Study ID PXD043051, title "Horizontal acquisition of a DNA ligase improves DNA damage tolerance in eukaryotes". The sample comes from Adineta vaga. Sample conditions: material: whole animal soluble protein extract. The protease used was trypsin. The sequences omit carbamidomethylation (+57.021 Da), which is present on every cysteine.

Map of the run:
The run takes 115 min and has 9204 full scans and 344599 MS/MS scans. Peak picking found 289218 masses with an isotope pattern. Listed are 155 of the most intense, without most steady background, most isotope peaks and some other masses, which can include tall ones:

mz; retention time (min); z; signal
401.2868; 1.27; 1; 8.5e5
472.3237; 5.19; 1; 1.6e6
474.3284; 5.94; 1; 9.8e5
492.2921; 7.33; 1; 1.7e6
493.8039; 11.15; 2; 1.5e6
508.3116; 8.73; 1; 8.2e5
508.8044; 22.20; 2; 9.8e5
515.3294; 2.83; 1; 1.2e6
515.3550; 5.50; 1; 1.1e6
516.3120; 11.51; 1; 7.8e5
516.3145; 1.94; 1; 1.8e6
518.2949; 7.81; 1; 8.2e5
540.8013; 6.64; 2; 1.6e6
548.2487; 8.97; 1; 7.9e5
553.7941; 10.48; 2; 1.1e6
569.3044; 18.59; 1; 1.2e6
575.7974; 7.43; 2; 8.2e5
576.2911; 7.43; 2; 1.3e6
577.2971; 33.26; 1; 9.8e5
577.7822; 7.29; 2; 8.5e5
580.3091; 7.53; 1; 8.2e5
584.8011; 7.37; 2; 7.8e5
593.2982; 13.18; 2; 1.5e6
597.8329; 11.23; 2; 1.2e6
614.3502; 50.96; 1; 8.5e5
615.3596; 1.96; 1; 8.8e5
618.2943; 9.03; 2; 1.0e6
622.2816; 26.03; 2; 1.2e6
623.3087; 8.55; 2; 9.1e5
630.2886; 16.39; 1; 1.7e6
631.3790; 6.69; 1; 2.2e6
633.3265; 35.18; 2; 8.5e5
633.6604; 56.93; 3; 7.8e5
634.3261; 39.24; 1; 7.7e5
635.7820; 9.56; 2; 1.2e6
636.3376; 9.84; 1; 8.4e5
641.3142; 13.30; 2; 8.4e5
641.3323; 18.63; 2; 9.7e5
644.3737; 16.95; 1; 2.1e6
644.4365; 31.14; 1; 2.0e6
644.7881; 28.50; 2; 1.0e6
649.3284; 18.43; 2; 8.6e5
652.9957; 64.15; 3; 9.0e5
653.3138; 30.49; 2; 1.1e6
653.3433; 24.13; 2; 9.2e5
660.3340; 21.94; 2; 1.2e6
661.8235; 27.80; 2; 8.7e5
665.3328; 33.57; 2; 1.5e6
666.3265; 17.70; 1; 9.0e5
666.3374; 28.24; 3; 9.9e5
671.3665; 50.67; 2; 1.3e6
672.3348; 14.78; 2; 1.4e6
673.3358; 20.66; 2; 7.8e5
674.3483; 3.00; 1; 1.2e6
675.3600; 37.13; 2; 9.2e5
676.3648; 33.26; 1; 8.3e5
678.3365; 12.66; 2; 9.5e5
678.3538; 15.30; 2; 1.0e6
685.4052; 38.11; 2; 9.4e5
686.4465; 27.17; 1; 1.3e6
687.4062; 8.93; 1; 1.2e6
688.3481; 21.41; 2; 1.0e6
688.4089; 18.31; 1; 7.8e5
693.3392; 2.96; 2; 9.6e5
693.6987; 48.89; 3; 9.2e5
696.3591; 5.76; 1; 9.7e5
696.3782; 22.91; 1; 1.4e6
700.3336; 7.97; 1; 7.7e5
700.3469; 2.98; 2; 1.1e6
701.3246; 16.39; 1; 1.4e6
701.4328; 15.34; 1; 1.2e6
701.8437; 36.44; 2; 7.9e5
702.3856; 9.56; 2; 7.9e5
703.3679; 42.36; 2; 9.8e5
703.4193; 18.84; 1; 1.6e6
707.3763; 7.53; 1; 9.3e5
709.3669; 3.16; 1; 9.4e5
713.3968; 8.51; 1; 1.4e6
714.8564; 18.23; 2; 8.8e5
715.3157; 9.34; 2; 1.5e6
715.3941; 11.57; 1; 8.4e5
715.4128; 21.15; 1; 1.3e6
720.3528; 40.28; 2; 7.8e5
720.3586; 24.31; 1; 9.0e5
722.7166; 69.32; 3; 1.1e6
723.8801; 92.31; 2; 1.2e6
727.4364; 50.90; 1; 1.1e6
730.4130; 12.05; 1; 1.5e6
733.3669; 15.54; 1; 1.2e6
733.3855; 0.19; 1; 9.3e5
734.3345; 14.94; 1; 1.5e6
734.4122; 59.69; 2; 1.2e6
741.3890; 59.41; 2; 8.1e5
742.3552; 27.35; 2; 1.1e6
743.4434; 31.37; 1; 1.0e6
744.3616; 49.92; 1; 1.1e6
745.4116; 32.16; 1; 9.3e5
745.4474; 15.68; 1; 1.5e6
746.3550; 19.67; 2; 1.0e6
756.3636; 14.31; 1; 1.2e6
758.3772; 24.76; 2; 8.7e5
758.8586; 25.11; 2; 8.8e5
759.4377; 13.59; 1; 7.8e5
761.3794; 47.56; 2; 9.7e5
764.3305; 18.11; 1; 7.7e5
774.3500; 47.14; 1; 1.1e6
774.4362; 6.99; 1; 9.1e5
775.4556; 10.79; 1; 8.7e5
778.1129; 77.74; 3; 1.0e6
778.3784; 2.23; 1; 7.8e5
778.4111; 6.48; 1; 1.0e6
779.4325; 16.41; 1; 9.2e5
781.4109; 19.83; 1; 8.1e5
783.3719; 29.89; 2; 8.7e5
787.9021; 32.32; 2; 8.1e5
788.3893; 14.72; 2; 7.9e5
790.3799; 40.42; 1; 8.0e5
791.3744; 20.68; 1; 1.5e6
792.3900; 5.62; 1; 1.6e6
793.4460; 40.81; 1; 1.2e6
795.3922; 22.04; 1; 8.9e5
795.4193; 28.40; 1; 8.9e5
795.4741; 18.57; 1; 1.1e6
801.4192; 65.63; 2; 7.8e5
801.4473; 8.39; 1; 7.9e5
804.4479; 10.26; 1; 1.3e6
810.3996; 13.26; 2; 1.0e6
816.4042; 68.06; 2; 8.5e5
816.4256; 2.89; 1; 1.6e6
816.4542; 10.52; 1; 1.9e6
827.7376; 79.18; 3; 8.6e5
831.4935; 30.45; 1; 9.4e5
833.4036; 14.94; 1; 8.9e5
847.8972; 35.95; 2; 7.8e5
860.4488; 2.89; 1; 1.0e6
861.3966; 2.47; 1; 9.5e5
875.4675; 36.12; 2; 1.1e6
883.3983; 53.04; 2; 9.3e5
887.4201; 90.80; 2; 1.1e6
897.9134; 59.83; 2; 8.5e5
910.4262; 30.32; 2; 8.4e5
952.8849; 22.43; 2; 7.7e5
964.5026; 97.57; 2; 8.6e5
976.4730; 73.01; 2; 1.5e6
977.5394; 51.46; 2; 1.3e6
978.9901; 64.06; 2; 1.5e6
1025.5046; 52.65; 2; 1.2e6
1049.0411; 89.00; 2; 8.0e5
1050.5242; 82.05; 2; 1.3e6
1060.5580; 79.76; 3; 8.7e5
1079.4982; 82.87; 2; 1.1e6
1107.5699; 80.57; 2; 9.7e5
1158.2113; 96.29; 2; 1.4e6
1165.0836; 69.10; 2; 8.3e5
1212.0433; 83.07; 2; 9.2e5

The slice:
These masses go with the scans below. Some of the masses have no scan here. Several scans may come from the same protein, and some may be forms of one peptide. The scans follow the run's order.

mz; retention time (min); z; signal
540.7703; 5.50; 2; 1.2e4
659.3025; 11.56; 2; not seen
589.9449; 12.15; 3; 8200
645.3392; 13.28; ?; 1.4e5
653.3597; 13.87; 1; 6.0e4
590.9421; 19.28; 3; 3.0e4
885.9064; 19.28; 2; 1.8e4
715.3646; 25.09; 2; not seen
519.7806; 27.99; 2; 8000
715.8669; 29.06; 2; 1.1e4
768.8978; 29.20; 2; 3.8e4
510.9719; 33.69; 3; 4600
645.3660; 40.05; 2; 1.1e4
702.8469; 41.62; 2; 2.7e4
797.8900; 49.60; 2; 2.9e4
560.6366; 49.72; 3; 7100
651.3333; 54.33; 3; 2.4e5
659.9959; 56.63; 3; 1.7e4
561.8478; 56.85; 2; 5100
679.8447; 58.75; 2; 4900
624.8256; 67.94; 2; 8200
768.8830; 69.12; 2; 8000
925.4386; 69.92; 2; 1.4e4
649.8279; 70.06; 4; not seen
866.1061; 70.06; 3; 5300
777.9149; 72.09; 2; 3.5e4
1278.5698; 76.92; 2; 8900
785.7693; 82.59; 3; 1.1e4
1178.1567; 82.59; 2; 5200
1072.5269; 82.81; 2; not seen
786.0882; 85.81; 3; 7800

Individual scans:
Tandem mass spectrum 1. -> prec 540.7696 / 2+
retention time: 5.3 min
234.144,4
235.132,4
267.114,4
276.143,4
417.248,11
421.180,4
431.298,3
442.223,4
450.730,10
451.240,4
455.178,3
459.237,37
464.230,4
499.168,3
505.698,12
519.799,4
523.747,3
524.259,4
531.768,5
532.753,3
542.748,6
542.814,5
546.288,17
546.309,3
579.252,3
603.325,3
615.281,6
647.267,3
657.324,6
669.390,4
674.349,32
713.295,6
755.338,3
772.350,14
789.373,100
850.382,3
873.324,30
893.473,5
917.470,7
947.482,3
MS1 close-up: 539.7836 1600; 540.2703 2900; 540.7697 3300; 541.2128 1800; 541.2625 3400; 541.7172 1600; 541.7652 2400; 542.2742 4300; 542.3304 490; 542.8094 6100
Plausible peptides:
* YKDQELER - confident
Source protein: FACT complex subunit (IZO911_LOCUS2895, A0A813N2S2, Adineta steineri)
Fragment annotation:
417.248	y3
450.730	y7-NH3²⁺
459.237	y7²⁺
531.768	p-H2O²⁺
546.288	y4
647.267	b5-NH3
657.324	y5-NH3
674.349	y5
772.350	y6-NH3
789.373	y6
917.470	y7

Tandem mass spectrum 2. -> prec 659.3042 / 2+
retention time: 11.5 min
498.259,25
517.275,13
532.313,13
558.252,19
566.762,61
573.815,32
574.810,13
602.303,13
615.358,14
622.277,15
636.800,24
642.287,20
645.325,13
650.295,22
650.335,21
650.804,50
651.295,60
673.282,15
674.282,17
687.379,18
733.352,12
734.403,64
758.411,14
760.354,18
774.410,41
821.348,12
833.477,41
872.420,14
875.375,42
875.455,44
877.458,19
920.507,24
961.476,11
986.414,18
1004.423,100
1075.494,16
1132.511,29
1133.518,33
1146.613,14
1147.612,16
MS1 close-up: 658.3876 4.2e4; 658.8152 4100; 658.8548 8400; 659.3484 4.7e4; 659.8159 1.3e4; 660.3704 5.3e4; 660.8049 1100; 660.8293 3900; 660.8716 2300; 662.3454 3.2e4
Plausible peptides:
* GQKEDDFTYSK - confident
Source protein: FACT complex subunit (IZO911_LOCUS2895, A0A813N2S2, Adineta steineri)
Fragment annotation:
498.259	y4
558.252	b5
566.762	y9²⁺
622.277	y10-NH3²⁺
645.325	y5
650.295	p-H2O²⁺
673.282	b6
760.354	y6
875.375	y7
986.414	y8-H2O
1004.423	y8
1132.511	y9
1133.518	y9+i

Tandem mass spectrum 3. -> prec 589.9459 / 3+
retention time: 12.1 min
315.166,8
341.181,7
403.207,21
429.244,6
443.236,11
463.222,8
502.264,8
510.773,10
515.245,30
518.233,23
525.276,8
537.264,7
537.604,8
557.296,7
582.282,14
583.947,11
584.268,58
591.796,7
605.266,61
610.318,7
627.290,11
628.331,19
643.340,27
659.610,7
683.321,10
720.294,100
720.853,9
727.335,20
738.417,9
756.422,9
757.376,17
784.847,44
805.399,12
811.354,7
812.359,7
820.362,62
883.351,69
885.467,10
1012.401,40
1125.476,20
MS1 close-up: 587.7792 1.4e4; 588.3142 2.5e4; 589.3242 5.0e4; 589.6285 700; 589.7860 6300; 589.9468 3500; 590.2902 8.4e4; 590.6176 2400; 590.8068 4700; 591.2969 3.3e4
Plausible peptides:
* KADAEKLEYDSDNGGR - confident
Source protein: FACT complex subunit (IZO911_LOCUS2895, A0A813N2S2, Adineta steineri)
Fragment annotation:
315.166	b3
403.207	y4
443.236	b8²⁺
515.245	b5
518.233	y5
582.282	b10²⁺
583.947	p-H2O³⁺
584.268	p-NH3³⁺
605.266	y6
627.290	y11²⁺
643.340	b6
683.321	b12²⁺
720.294	y7
727.335	y13²⁺
738.417	b7-H2O
756.422	b7
784.847	y14²⁺
811.354	y15-H2O²⁺
820.362	y15²⁺
883.351	y8
885.467	b8
1012.401	y9
1125.476	y10

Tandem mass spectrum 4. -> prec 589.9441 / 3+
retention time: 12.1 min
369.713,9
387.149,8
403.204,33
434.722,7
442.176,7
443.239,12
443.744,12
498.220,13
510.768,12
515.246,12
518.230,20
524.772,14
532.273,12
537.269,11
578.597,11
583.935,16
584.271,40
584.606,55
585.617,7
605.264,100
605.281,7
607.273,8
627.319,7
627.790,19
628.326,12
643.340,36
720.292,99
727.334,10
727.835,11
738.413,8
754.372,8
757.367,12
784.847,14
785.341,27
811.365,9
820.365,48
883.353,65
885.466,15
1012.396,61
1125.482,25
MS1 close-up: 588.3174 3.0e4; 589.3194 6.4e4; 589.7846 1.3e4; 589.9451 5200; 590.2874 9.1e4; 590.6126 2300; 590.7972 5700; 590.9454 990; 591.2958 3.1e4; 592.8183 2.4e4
The same precursor as scan 3 and at about the same time. Recurring here: that scan's y6, y7, y8, y9, y10, y13²⁺, y14²⁺ and y15²⁺.
Plausible peptides:
* KADAEKLEYDSDNGGR - confident
Source protein: FACT complex subunit (IZO911_LOCUS2895, A0A813N2S2, Adineta steineri)
Fragment annotation:
369.713	b7-H2O²⁺
387.149	int. ADAE
403.204	y4
434.722	b8-NH3²⁺
442.176	y8²⁺
443.239	b8²⁺
443.744	b8²⁺+i
498.220	b5-NH3
515.246	b5
518.230	y5
524.772	b9²⁺
583.935	p-H2O³⁺
584.271	p-NH3³⁺
584.606	p-NH3³⁺+i
605.264	y6
643.340	b6
720.292	y7
727.334	y13²⁺
727.835	y13²⁺+i
738.413	b7-H2O
784.847	y14²⁺
811.365	y15-H2O²⁺
820.365	y15²⁺
883.353	y8
885.466	b8
1012.396	y9
1125.482	y10

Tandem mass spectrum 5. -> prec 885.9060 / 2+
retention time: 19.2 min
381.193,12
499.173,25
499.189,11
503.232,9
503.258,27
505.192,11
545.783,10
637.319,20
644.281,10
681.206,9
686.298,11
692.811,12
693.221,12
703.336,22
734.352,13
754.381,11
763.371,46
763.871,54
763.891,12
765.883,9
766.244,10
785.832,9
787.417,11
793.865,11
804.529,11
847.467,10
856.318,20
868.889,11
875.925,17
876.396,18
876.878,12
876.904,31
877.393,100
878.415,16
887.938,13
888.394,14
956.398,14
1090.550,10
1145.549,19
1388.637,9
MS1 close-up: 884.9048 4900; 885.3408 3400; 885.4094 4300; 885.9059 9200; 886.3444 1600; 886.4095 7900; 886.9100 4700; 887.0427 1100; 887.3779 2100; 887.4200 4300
Plausible peptides:
* NMHDKDDVLAEQAER - probable
Source protein: a variant or close relative of FACT complex subunit (IZO911_LOCUS2895, A0A813N2S2, Adineta steineri)
Fragment annotation:
503.258	y4
637.319	y11²⁺
686.298	y6-NH3
703.336	y6
763.371	y13²⁺
763.871	y13²⁺+i
856.318	b7
876.904	p-H2O²⁺
877.393	p-NH3²⁺
1145.549	y10

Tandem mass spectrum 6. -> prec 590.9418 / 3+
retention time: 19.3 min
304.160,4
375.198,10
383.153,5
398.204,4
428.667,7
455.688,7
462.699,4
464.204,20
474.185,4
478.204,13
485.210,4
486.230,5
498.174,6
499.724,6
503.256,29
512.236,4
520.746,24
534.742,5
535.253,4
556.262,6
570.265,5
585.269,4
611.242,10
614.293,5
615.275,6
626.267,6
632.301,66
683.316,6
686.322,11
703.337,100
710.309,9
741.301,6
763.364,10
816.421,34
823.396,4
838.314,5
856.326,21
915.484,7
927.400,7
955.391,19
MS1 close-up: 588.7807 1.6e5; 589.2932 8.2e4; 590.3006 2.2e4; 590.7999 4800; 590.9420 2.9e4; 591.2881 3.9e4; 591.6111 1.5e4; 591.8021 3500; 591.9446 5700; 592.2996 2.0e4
Same neutral mass as scan 5, in a different charge state and at about the same time. Recurring here: scan 5's b7, y4, y6 and y13²⁺.
Plausible peptides:
* NMHDKDDVLAEQAER - confident
Source protein: a variant or close relative of FACT complex subunit (IZO911_LOCUS2895, A0A813N2S2, Adineta steineri)
Fragment annotation:
304.160	y2
375.198	y3
383.153	b3
428.667	b7²⁺
474.185	int. DKDD
478.204	b8²⁺
486.230	y4-NH3
498.174	b4
503.256	y4
534.742	b9²⁺
570.265	b10²⁺
585.269	p-NH3³⁺
614.293	y5-H2O
615.275	y5-NH3
626.267	b5
632.301	y5
686.322	y6-NH3
703.337	y6
741.301	b6
763.364	y13²⁺
816.421	y7
838.314	b7-H2O
856.326	b7
915.484	y8
927.400	a8
955.391	b8

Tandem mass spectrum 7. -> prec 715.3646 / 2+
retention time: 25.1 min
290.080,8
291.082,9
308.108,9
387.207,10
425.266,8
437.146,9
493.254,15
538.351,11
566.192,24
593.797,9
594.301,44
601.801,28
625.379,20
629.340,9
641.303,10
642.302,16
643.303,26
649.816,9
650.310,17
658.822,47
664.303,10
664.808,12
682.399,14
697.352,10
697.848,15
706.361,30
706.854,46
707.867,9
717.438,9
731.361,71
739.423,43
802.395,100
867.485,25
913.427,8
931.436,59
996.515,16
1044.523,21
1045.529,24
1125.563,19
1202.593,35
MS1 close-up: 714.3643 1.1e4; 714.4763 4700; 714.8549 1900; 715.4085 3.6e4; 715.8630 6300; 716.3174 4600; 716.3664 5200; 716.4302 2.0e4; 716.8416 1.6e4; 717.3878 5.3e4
Plausible peptides:
* INGTLEAHTNGFR - confident
Source protein: FACT complex subunit (IZO911_LOCUS2895, A0A813N2S2, Adineta steineri)
Fragment annotation:
493.254	y4
594.301	y5
601.801	y11²⁺
649.816	y12-H2O²⁺
650.310	y12-NH3²⁺
658.822	y12²⁺
706.361	p-H2O²⁺
706.854	p-NH3²⁺
731.361	y6
802.395	y7
913.427	y8-H2O
931.436	y8
1044.523	y9
1045.529	y9+i
1202.593	y11

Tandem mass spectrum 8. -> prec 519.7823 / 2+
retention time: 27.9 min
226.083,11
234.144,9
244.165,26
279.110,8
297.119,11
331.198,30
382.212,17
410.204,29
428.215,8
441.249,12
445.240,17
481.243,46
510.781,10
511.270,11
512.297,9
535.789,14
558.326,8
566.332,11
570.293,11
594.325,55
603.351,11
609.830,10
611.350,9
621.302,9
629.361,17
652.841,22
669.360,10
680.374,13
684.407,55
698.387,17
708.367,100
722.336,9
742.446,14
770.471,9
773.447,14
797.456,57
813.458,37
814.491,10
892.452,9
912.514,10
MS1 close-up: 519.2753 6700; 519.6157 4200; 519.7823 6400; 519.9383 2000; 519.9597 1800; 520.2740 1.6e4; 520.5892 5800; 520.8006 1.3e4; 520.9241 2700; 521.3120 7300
Plausible peptides:
* QD[Dehydrated]ALALNPSK - probable
Source protein: a variant or close relative of FACT complex subunit (IZO911_LOCUS2895, A0A813N2S2, Adineta steineri)
Fragment annotation:
226.083	b2
234.144	y2
279.110	b3-H2O
297.119	b3
331.198	y3
410.204	b4
428.215	y4-NH3
445.240	y4
481.243	b5
510.781	p-H2O²⁺
511.270	p-NH3²⁺
558.326	y5
566.332	a6
594.325	b6
611.350	y6-H2O
629.361	y6
680.374	a7
708.367	b7
742.446	y7
892.452	b9

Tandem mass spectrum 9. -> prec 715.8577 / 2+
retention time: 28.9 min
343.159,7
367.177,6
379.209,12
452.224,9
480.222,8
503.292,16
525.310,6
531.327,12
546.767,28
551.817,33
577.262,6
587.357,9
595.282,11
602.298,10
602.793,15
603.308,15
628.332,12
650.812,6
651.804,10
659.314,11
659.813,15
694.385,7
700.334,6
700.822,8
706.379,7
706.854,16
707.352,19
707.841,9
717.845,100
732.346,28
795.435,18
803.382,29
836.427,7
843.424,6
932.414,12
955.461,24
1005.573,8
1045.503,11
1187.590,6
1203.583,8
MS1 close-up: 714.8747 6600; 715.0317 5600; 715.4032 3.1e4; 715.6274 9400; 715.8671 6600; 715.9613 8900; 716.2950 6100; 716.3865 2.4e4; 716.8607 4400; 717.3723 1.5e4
Against scan 7, this peptide measures about 0.99 Da heavier. Moved by the same mass: scan 7's y5 to 595.282, y6 to 732.346, y7 to 803.382, y8 to 932.414, y9 to 1045.503.
Plausible peptides:
* INGTLEAHTN[Deamidated]GFR - confident
Source protein: FACT complex subunit (IZO911_LOCUS2895, A0A813N2S2, Adineta steineri)
Fragment annotation:
379.209	y3
577.262	y5-H2O
595.282	y5
602.298	y11²⁺
628.332	b6
650.812	y12-NH3²⁺
659.314	y12²⁺
659.813	y12²⁺+i
706.854	p-H2O²⁺
707.352	p-NH3²⁺
732.346	y6
803.382	y7
836.427	b8
932.414	y8
1045.503	y9
1203.583	y11

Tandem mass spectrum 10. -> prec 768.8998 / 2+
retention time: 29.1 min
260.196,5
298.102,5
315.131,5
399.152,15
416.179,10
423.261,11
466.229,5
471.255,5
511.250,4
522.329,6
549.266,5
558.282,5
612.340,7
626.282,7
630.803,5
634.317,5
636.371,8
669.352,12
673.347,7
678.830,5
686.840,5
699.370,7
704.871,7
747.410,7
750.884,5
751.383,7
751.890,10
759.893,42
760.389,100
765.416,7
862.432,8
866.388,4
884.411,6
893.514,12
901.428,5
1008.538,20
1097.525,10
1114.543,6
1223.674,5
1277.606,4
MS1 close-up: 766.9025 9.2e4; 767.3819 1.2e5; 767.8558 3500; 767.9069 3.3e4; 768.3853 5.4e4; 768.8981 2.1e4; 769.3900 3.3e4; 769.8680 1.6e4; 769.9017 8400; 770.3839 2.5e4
Plausible peptides:
* QADTIDKENVYIK - confident
Source protein: FACT complex subunit (IZO911_LOCUS2895, A0A813N2S2, Adineta steineri)
Fragment annotation:
260.196	y2
298.102	b3-NH3
315.131	b3
399.152	b4-NH3
416.179	b4
423.261	y3
471.255	int. KENV
511.250	b5-H2O
522.329	y4
549.266	b10-NH3²⁺
626.282	b6-H2O
636.371	y5
669.352	y11²⁺
686.840	b12-H2O²⁺
704.871	y12²⁺
747.410	y6-H2O
759.893	p-H2O²⁺
760.389	p-NH3²⁺
765.416	y6
893.514	y7
901.428	b8
1008.538	y8
1114.543	b10
1277.606	b11

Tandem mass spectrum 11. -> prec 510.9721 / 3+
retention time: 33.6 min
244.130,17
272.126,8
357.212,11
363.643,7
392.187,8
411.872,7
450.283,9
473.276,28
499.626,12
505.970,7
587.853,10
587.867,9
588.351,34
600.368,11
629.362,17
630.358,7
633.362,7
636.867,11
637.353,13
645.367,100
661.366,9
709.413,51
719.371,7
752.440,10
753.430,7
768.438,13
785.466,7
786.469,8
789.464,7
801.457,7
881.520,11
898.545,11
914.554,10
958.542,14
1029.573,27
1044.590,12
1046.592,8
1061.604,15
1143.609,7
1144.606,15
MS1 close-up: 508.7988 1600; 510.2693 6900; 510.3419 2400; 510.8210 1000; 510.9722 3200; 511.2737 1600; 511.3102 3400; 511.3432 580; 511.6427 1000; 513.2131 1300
Plausible peptides:
* LKDLYIRPSLANK - confident
Source protein: FACT complex subunit (IZO911_LOCUS2895, A0A813N2S2, Adineta steineri)
Fragment annotation:
244.130	y2-NH3
357.212	b3
473.276	y12³⁺
587.853	y10²⁺
600.368	b10²⁺
629.362	y6
633.362	b5
645.367	y11²⁺
709.413	y12²⁺
768.438	y7-NH3
785.466	y7
881.520	y8-NH3
898.545	y8
1044.590	y9-NH3
1061.604	y9

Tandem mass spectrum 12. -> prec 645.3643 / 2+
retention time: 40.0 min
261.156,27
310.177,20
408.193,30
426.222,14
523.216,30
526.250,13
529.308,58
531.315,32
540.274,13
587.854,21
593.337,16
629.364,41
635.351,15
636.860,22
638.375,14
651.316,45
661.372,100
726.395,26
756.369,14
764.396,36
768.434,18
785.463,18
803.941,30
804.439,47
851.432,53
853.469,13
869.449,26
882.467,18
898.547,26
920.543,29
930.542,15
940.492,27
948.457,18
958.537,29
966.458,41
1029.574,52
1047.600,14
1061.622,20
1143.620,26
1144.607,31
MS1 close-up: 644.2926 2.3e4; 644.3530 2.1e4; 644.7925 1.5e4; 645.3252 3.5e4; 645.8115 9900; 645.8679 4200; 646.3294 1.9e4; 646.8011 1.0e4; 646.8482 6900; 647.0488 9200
Against scan 11, the neutral mass is about 241.18 Da lighter. Shared peaks include scan 11's y6, y7, y8, y9 and y10²⁺.
Plausible peptides:
* DLYIRPSLANK - confident
Source protein: FACT complex subunit (IZO911_LOCUS2895, A0A813N2S2, Adineta steineri)
Fragment annotation:
261.156	y2
531.315	y9²⁺
587.854	y10²⁺
629.364	y6
636.860	p-NH3²⁺
661.372	b5
768.434	y7-NH3
785.463	y7
898.547	y8
930.542	a8
958.537	b8
1029.574	b9
1061.622	y9
1143.620	b10

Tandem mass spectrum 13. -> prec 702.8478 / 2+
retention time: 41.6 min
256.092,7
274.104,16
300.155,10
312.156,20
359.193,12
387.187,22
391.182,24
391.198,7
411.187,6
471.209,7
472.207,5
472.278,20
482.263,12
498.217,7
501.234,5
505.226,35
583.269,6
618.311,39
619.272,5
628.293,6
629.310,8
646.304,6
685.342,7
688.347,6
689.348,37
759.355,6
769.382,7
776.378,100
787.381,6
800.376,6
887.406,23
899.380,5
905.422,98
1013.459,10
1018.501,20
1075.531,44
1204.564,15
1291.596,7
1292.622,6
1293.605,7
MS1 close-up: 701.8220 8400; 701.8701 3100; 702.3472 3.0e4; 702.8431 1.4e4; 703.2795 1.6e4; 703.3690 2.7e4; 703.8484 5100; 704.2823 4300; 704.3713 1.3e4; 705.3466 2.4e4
Plausible peptides:
* LSEGLESALNDEK - confident
Source protein: FACT complex subunit (IZO911_LOCUS2895, A0A813N2S2, Adineta steineri)
Fragment annotation:
256.092	int. SEG-H2O
274.104	int. SEG
300.155	int. EGL
312.156	b3-H2O
359.193	a4
387.187	b4
391.182	y3
472.207	int. LNDE
482.263	b5-H2O
501.234	y9-NH3²⁺
505.226	y4
618.311	y5
629.310	b6
646.304	y12²⁺
689.348	y6
759.355	y7-NH3
769.382	b8-H2O
776.378	y7
787.381	b8
887.406	y8-H2O
905.422	y8
1018.501	y9
1075.531	y10
1204.564	y11
1291.596	y12

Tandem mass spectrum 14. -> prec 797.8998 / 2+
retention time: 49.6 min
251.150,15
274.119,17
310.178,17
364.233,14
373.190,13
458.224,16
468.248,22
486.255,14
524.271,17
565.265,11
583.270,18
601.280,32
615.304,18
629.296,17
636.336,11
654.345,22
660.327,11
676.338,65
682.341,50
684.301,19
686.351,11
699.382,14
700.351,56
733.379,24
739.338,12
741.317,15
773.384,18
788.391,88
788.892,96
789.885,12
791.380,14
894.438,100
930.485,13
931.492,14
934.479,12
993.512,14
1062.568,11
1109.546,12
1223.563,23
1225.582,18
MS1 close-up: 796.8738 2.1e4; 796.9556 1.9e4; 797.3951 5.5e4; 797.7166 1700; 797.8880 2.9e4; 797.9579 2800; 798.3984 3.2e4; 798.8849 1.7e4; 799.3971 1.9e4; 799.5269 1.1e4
Plausible peptides:
* ELKDDVPLCDVYK picked at isotope +1 - confident
Source protein: FACT complex subunit (IZO911_LOCUS2895, A0A813N2S2, Adineta steineri)
Fragment annotation:
310.178	y2
458.224	int. KDDV
468.248	b4-H2O
486.255	b4
524.271	y4
583.270	b5-H2O
601.280	b5
676.338	y11²⁺
682.341	b6-H2O
684.301	y5
700.351	b6
788.391	p-H2O²⁺
788.892	p-H2O²⁺+i
894.438	y7
993.512	y8
1223.563	y10

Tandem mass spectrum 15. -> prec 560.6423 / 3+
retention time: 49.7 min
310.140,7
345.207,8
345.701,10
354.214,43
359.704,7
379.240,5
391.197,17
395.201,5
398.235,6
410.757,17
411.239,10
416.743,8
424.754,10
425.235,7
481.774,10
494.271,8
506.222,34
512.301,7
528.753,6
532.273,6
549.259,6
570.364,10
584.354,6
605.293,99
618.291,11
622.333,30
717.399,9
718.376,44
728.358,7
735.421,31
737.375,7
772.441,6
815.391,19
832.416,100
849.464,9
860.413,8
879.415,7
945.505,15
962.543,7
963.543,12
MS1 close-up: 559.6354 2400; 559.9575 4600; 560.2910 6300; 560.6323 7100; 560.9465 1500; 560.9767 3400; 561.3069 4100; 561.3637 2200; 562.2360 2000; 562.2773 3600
Plausible peptides:
* HLKDQIINIVDSER - confident
Source protein: FACT complex subunit (IZO911_LOCUS2895, A0A813N2S2, Adineta steineri)
Fragment annotation:
359.704	b6-NH3²⁺
379.240	b3
391.197	y3
424.754	b7²⁺
481.774	b8²⁺
494.271	b4
506.222	y4
605.293	y5
622.333	b5
717.399	b6-H2O
718.376	y6
735.421	b6
815.391	y7-NH3
832.416	y7
945.505	y8
962.543	b8

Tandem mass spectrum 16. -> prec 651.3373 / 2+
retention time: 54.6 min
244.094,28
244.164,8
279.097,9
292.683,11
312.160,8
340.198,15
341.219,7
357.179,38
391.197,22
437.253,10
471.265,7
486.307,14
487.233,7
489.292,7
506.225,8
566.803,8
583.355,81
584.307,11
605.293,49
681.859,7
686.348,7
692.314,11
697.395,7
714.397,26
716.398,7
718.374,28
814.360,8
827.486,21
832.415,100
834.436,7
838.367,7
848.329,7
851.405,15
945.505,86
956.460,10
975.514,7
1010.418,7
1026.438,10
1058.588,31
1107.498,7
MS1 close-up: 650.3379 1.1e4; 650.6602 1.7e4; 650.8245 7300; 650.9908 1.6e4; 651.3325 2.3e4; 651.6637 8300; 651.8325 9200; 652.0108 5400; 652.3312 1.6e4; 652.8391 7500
Compared with scan 15, this peptide measures about 378.25 Da lighter. The peaks in common include scan 15's y3, y4, y5, y6, y7 and y8. Moved by the same mass: scan 15's b5 to 244.094 (b2 here), b6 to 357.179 (b3 here), b8 to 584.307 (b5 here).
Plausible peptides:
* DQIINIVDSER - confident
Source protein: FACT complex subunit (IZO911_LOCUS2895, A0A813N2S2, Adineta steineri)
Fragment annotation:
244.094	b2
341.219	int. IIN
357.179	b3
391.197	y3
506.225	y4
584.307	b5
605.293	y5
697.395	b6
718.374	y6
832.415	y7
945.505	y8
1058.588	y9
Looks chimeric with: WFQQTYDGVIMPGGKPK, charge 3, m/z 651.33; its peaks: y5 486.307, y7 714.397, y8 827.486, b8 1026.438

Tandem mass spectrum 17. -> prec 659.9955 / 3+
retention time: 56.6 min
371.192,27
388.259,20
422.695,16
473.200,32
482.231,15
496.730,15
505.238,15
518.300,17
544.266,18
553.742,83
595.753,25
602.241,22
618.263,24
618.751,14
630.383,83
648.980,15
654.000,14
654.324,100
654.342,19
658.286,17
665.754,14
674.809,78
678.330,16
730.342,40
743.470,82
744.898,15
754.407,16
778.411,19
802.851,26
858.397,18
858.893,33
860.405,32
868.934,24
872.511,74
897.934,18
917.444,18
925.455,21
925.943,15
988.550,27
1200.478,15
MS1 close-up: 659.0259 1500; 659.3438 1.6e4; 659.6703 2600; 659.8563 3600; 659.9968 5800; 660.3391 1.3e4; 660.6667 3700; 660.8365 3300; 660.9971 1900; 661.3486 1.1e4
Plausible peptides:
* KDNDEKNFDEIIEQIK - confident
Source protein: a variant or close relative of FACT complex subunit (IZO911_LOCUS2895, A0A813N2S2, Adineta steineri)
Fragment annotation:
371.192	int. IEQ
388.259	y3
422.695	b7²⁺
473.200	b4
553.742	b9²⁺
602.241	b5
618.263	b10²⁺
630.383	y5
654.000	p-H2O³⁺
654.324	p-NH3³⁺
674.809	b11²⁺
730.342	b6
743.470	y6
872.511	y7
925.455	y15²⁺

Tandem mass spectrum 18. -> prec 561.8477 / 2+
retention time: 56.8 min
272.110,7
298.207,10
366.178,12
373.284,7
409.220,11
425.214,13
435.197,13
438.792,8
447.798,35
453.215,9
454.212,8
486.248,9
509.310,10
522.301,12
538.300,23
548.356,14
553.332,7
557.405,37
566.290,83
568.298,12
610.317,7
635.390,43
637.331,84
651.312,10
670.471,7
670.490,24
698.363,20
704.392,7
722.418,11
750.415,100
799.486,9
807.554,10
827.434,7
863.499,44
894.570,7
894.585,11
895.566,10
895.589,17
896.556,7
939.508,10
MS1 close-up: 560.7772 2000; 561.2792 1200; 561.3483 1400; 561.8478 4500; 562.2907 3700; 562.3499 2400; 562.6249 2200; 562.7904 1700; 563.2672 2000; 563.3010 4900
Plausible peptides:
* DISHIAIILK - confident
Source protein: FACT complex subunit (IZO911_LOCUS2895, A0A813N2S2, Adineta steineri)
Fragment annotation:
373.284	y3
409.220	int. SHIA
425.214	a4
435.197	b4-H2O
438.792	y8-H2O²⁺
447.798	y8²⁺
453.215	b4
538.300	a5
553.332	p-NH3²⁺
557.405	y5
566.290	b5
637.331	b6
670.490	y6
750.415	b7
807.554	y7
863.499	b8
894.570	y8

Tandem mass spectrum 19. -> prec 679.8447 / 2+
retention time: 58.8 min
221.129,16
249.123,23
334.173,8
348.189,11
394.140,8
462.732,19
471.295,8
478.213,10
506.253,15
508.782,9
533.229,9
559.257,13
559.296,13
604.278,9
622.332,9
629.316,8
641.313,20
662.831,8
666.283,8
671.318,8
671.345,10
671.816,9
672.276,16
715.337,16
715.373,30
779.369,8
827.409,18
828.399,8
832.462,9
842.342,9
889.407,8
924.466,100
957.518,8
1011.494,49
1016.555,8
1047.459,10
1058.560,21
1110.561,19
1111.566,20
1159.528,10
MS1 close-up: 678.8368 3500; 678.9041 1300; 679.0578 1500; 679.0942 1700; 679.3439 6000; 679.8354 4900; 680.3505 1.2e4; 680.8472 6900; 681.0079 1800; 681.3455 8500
Plausible peptides:
* TFVSPSVSMTFR - confident
Source protein: RNA polymerase I-specific transcription initiation factor RRN3-like protein (EDS130_LOCUS11151, A0A814BKT5, Adineta ricciae)
Fragment annotation:
221.129	a2
249.123	b2
348.189	b3
462.732	y8²⁺
506.253	y9²⁺
629.316	y11²⁺
641.313	y5
671.318	p-NH3²⁺
671.816	p-NH3²⁺+i
827.409	y7
924.466	y8
1011.494	y9
1110.561	y10
1111.566	y10+i

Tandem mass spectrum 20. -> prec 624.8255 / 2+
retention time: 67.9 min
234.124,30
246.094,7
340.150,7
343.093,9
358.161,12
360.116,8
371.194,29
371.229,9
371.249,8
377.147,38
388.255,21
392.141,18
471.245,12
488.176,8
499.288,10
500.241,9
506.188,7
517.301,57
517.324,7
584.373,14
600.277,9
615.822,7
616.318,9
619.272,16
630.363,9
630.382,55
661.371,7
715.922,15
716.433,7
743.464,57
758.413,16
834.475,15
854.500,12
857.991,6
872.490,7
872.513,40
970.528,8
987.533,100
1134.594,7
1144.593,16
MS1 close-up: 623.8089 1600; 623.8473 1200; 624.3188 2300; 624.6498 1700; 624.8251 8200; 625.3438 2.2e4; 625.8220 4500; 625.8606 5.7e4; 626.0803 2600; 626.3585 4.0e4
Compared with scan 17, this peptide measures about 729.33 Da lighter. The peaks in common include scan 17's y3, y5, y6 and y7.
Plausible peptides:
* NFDEIIEQIK - confident
Source protein: FACT complex subunit (IZO911_LOCUS2895, A0A813N2S2, Adineta steineri)
Fragment annotation:
234.124	a2
340.150	int. DEI-H2O
358.161	int. DEI
360.116	b3-NH3
371.194	int. IEQ
371.229	y3-NH3
377.147	b3
388.255	y3
471.245	int. DEII
488.176	b4-H2O
499.288	y4-H2O
506.188	b4
517.301	y4
615.822	p-H2O²⁺
616.318	p-NH3²⁺
619.272	b5
630.382	y5
743.464	y6
854.500	y7-H2O
872.513	y7
987.533	y8
1134.594	y9

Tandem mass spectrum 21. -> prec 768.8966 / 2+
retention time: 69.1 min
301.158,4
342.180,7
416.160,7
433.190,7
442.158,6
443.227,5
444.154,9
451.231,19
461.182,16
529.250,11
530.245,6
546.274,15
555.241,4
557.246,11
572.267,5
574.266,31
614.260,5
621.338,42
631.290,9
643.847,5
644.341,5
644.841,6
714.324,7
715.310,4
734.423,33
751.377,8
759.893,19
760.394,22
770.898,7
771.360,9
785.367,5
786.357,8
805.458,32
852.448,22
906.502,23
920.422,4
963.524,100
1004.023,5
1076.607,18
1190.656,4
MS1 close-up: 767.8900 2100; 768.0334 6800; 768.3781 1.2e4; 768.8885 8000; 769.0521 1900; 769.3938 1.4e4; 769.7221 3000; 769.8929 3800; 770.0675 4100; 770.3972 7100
Plausible peptides:
* MTNNLGTALGIEFR - confident
Source protein: FACT complex subunit (IZO911_LOCUS2895, A0A813N2S2, Adineta steineri)
Fragment annotation:
342.180	int. NNL
433.190	a4
443.227	int. TNNL
444.154	b4-NH3
451.231	y3
461.182	b4
546.274	a5
557.246	b5-NH3
574.266	b5
614.260	b6-NH3
621.338	y5
631.290	b6
643.847	y12-H2O²⁺
644.341	y12-NH3²⁺
644.841	y12-NH3²⁺+i
714.324	b7-H2O
715.310	b7-NH3
734.423	y6
759.893	p-H2O²⁺
760.394	p-NH3²⁺
785.367	b8-H2O
786.357	b8-NH3
805.458	y7
906.502	y8
963.524	y9
1076.607	y10
1190.656	y11

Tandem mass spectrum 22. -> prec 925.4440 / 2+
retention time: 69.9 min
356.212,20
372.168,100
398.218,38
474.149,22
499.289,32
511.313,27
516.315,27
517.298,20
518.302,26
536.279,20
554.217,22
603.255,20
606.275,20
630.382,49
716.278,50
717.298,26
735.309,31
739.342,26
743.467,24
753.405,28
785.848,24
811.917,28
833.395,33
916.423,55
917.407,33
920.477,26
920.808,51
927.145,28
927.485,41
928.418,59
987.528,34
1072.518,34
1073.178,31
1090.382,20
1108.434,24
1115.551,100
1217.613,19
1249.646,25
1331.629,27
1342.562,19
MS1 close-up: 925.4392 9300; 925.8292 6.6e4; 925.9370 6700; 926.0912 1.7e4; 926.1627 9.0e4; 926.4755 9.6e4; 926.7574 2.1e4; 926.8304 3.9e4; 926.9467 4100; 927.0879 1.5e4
Relative to scan 17, the neutral mass is about 128.09 Da lighter. Shared peaks include that scan's y5 and y6. Moved by the same mass, divided by the ion's charge: that scan's b5 to 474.149 (b4 here), b10²⁺ to 554.217 (b9²⁺ here).
Plausible peptides:
* DNDEKNFDEIIEQIK - confident
Source protein: a variant or close relative of FACT complex subunit (IZO911_LOCUS2895, A0A813N2S2, Adineta steineri)
Fragment annotation:
474.149	b4
499.289	y4-H2O
517.298	y4
554.217	b9²⁺
630.382	y5
716.278	b6
743.467	y6
753.405	y12²⁺
916.423	p-H2O²⁺
987.528	y8
1090.382	b9-NH3

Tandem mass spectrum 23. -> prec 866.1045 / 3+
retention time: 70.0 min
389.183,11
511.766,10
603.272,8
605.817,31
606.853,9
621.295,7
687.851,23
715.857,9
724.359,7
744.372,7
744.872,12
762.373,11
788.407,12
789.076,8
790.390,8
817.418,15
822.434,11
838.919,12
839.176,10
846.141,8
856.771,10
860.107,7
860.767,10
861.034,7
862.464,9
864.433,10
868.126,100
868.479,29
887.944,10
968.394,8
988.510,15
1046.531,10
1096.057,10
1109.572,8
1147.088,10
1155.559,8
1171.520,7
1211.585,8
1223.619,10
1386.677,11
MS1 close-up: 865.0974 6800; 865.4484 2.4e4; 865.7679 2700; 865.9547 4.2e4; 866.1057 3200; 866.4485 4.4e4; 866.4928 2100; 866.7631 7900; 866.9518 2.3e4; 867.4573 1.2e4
Plausible peptides: no reliable match

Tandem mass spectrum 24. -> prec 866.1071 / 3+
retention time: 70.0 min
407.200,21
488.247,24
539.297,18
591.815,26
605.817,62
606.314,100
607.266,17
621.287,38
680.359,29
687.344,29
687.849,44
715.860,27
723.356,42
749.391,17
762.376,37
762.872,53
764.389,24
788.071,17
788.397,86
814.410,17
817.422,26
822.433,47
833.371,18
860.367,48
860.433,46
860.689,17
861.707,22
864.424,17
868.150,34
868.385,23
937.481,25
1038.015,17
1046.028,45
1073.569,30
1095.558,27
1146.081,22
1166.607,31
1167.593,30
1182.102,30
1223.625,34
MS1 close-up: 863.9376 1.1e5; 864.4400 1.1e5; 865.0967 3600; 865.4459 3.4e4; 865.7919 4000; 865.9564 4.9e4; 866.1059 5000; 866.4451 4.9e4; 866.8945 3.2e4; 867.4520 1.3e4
Plausible peptides: no peptide assigned

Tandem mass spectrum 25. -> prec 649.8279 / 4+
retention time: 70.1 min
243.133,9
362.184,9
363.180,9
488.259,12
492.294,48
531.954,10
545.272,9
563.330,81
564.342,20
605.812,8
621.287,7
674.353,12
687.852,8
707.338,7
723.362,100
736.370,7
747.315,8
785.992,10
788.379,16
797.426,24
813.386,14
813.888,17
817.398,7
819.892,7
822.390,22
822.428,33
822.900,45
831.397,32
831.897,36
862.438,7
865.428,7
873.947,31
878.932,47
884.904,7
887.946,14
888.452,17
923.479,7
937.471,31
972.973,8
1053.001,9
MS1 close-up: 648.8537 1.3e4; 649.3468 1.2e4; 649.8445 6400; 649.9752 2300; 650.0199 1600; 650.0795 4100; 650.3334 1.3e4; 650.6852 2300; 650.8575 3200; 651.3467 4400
Plausible peptides: no reliable match

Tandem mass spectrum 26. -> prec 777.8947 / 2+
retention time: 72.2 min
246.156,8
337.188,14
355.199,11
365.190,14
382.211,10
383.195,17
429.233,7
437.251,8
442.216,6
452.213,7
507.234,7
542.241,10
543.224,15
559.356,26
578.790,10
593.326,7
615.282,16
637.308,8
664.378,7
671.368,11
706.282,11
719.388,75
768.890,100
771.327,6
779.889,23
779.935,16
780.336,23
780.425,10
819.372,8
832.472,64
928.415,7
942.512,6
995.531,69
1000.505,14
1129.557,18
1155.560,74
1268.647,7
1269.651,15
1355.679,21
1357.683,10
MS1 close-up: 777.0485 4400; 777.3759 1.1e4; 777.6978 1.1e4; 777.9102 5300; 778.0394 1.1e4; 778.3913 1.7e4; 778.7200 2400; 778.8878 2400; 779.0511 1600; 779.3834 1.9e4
Plausible peptides:
* QASICYLCSLIAR - confident
Source protein: RNA polymerase I-specific transcription initiation factor RRN3-like protein (EDS130_LOCUS11151, A0A814BKT5, Adineta ricciae)
Fragment annotation:
246.156	y2
382.211	b4-H2O
383.195	b4-NH3
542.241	b5-H2O
543.224	b5-NH3
559.356	y5
706.282	b6-NH3
719.388	y6
768.890	p-H2O²⁺
819.372	b7-NH3
832.472	y7
995.531	y8
1155.560	y9
1268.647	y10
1355.679	y11

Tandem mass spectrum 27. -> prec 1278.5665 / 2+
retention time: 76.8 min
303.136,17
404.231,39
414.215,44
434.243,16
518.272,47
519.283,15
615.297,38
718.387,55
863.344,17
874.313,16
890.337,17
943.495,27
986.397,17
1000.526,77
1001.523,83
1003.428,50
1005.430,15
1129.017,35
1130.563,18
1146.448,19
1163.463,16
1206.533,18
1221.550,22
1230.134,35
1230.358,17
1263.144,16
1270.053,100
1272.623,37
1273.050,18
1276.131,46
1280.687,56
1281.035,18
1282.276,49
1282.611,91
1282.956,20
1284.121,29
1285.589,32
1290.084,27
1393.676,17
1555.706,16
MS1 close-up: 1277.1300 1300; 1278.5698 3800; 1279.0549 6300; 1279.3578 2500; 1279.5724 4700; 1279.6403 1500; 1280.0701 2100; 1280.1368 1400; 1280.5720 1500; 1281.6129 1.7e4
Plausible peptides:
* NWLNSCDICYTEGPQSLNWAK - possible
* NWLNSCDLCYTEGPQSLNWAK - possible
Source protein: FACT complex subunit (IZO911_LOCUS2895, A0A813N2S2, Adineta steineri)
Fragment annotation under the best match:
404.231	y3
414.215	b3
518.272	y4
615.297	b5
718.387	y6
890.337	b7
943.495	y8
986.397	b8-NH3
1000.526	y9
1001.523	y9+i
1003.428	b8
1146.448	b9-NH3
1163.463	b9
1221.550	y20²⁺
1270.053	p-NH3²⁺
1393.676	y12

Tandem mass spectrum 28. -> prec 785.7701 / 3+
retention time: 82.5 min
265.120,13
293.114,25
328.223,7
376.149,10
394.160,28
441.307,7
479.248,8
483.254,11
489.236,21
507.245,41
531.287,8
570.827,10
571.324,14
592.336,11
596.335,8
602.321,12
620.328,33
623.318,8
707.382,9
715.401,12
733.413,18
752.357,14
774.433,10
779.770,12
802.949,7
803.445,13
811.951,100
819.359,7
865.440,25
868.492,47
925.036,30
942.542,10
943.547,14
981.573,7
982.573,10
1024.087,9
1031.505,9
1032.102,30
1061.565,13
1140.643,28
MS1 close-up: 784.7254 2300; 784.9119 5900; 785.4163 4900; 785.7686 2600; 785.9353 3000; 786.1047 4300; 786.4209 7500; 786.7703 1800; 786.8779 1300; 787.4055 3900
Plausible peptides:
* YETLILPINGTPTPFHISTIK - probable
Source protein: a variant or close relative of FACT complex subunit (IZO911_LOCUS2895, A0A813N2S2, Adineta steineri)
Fragment annotation:
265.120	a2
293.114	b2
328.223	int. TLI
376.149	b3-H2O
394.160	b3
441.307	int. TLIL
479.248	a4
483.254	int. PINGT
489.236	b4-H2O
507.245	b4
570.827	y10²⁺
592.336	a5
602.321	b5-H2O
620.328	b5
715.401	b6-H2O
733.413	b6
779.770	p-H2O³⁺
802.949	y15-H2O²⁺
803.445	y15-NH3²⁺
811.951	y15²⁺
868.492	y16²⁺
925.036	y17²⁺
942.542	y8
943.547	b8
981.573	y18²⁺
1032.102	y19²⁺
1140.643	y10

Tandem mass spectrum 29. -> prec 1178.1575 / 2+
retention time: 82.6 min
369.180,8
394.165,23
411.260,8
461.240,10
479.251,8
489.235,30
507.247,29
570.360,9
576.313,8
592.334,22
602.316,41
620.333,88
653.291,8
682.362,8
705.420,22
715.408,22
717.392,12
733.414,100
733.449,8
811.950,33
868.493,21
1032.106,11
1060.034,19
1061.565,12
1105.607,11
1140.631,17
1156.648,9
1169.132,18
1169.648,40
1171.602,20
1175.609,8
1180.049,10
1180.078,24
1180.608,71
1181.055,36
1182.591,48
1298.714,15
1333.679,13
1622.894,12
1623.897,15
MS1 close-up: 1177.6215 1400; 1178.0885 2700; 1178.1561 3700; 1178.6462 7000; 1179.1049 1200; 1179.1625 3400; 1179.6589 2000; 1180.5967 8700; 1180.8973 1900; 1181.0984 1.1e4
Same neutral mass as scan 28, at another charge and at about the same time. Shared peaks include scan 28's b3, b4, b5, b6, y15²⁺, y16²⁺ and y19²⁺.
Plausible peptides:
* YETLILPINGTPTPFHISTIK - probable
Source protein: a variant or close relative of FACT complex subunit (IZO911_LOCUS2895, A0A813N2S2, Adineta steineri)
Fragment annotation:
394.165	b3
479.251	a4
489.235	b4-H2O
507.247	b4
592.334	a5
602.316	b5-H2O
620.333	b5
705.420	a6
715.408	b6-H2O
733.414	b6
811.950	y15²⁺
868.493	y16²⁺
1032.106	y19²⁺
1169.648	p-NH3²⁺
1298.714	y12
1622.894	y15
1623.897	y15+i

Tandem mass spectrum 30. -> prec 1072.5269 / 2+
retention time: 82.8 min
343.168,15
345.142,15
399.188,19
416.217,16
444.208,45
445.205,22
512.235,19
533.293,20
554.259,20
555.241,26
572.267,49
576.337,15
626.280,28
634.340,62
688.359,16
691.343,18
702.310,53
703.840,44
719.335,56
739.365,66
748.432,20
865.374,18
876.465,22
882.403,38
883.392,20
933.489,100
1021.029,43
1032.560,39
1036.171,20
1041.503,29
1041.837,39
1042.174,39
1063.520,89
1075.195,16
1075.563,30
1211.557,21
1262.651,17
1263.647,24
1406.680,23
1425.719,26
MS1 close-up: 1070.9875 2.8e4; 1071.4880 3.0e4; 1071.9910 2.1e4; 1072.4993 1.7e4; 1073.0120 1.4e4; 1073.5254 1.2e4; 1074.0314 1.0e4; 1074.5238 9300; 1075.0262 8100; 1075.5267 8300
Plausible peptides:
* QTDVQFYTEVGELTTDLGK - possible
* QTDVQFYTEVGEITTDLGK - possible
Source protein: FACT complex subunit (IZO911_LOCUS2895, A0A813N2S2, Adineta steineri)
Fragment annotation under the best match:
345.142	b3
444.208	b4
533.293	y5
554.259	b5-H2O
555.241	b5-NH3
572.267	b5
634.340	y6
691.343	a6
702.310	b6-NH3
719.335	b6
865.374	b7-NH3
876.465	y8
882.403	b7
933.489	y9
1032.560	y10
1063.520	p-H2O²⁺
1211.557	b10
1262.651	y12
1263.647	y12+i
1425.719	y13

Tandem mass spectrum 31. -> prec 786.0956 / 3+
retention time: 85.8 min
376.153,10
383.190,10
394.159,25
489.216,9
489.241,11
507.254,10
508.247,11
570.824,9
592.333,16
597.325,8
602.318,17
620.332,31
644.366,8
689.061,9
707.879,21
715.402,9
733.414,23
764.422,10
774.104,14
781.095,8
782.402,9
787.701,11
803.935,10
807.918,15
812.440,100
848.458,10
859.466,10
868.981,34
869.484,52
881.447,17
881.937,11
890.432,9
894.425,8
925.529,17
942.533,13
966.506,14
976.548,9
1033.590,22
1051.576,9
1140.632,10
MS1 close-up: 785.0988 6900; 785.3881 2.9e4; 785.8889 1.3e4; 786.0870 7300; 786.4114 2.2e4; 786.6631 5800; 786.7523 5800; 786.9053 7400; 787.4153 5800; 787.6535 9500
Compared with scan 29, the neutral mass is about 0.96 Da heavier. The peaks in common include scan 29's b3, b4, b5 and b6. Shifted by that mass, divided by the ion's charge: that scan's y15²⁺ to 812.440, y16²⁺ to 868.981.
Plausible peptides:
* YETLILPIN[Deamidated]GTPTPFHISTIK - probable
Source protein: a variant or close relative of FACT complex subunit (IZO911_LOCUS2895, A0A813N2S2, Adineta steineri)
Fragment annotation:
376.153	b3-H2O
383.190	int. PIN[Deamidated]G
394.159	b3
489.241	b4-H2O
507.254	b4
570.824	y10²⁺
592.333	a5
602.318	b5-H2O
620.332	b5
715.402	b6-H2O
733.414	b6
803.935	y15-NH3²⁺
812.440	y15²⁺
868.981	y16²⁺
869.484	y16²⁺+i
925.529	y17²⁺
942.533	y8
1140.632	y10

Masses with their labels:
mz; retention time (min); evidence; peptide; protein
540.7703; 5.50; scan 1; YKDQELER; FACT complex subunit (A0A813N2S2)
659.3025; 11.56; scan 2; GQKEDDFTYSK; FACT complex subunit (A0A813N2S2)
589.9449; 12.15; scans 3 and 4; KADAEKLEYDSDNGGR; FACT complex subunit (A0A813N2S2)
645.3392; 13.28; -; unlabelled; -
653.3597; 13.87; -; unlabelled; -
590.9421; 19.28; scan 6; NMHDKDDVLAEQAER; a variant or close relative of FACT complex subunit (A0A813N2S2)
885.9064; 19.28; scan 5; NMHDKDDVLAEQAER; a variant or close relative of FACT complex subunit (A0A813N2S2)
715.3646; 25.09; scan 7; INGTLEAHTNGFR; FACT complex subunit (A0A813N2S2)
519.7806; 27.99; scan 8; QD[Dehydrated]ALALNPSK; a variant or close relative of FACT complex subunit (A0A813N2S2)
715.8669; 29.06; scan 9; INGTLEAHTN[Deamidated]GFR; FACT complex subunit (A0A813N2S2)
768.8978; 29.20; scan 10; QADTIDKENVYIK; FACT complex subunit (A0A813N2S2)
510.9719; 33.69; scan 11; LKDLYIRPSLANK; FACT complex subunit (A0A813N2S2)
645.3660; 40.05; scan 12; DLYIRPSLANK; FACT complex subunit (A0A813N2S2)
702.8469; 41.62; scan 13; LSEGLESALNDEK; FACT complex subunit (A0A813N2S2)
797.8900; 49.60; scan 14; ELKDDVPLCDVYK picked at isotope +1; FACT complex subunit (A0A813N2S2)
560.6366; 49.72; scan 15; HLKDQIINIVDSER; FACT complex subunit (A0A813N2S2)
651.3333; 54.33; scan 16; DQIINIVDSER; FACT complex subunit (A0A813N2S2)
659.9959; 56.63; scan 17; KDNDEKNFDEIIEQIK; a variant or close relative of FACT complex subunit (A0A813N2S2)
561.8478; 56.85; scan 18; DISHIAIILK; FACT complex subunit (A0A813N2S2)
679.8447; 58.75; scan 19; TFVSPSVSMTFR; RNA polymerase I-specific transcription initiation factor RRN3-like protein (A0A814BKT5)
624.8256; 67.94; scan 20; NFDEIIEQIK; FACT complex subunit (A0A813N2S2)
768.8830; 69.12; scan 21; MTNNLGTALGIEFR; FACT complex subunit (A0A813N2S2)
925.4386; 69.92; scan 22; DNDEKNFDEIIEQIK; a variant or close relative of FACT complex subunit (A0A813N2S2)
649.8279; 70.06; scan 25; unlabelled; -
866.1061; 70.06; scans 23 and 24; unlabelled; -
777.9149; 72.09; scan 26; QASICYLCSLIAR; RNA polymerase I-specific transcription initiation factor RRN3-like protein (A0A814BKT5)
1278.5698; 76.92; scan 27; NWLNSCDICYTEGPQSLNWAK (I or L uncertain); FACT complex subunit (A0A813N2S2)
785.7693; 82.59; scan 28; YETLILPINGTPTPFHISTIK; a variant or close relative of FACT complex subunit (A0A813N2S2)
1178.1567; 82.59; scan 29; YETLILPINGTPTPFHISTIK; a variant or close relative of FACT complex subunit (A0A813N2S2)
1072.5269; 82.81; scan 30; QTDVQFYTEVGELTTDLGK (I or L uncertain); FACT complex subunit (A0A813N2S2)
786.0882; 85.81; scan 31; YETLILPIN[Deamidated]GTPTPFHISTIK; a variant or close relative of FACT complex subunit (A0A813N2S2)

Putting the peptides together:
- Scans 1, 2, 3, 4, 5, 6, 7, 8, 9, 10, 11, 12, 13, 14, 15, 16, 17, 18, 20, 21, 22, 27, 28, 29, 30 and 31: 21 peptides of FACT complex subunit (IZO911_LOCUS2895, A0A813N2S2, Adineta steineri) or of its close relatives.
- Scans 19 and 26: 2 peptides of RNA polymerase I-specific transcription initiation factor RRN3-like protein (EDS130_LOCUS11151, A0A814BKT5, Adineta ricciae). These scans cover residues 315-339 of its 583 residues.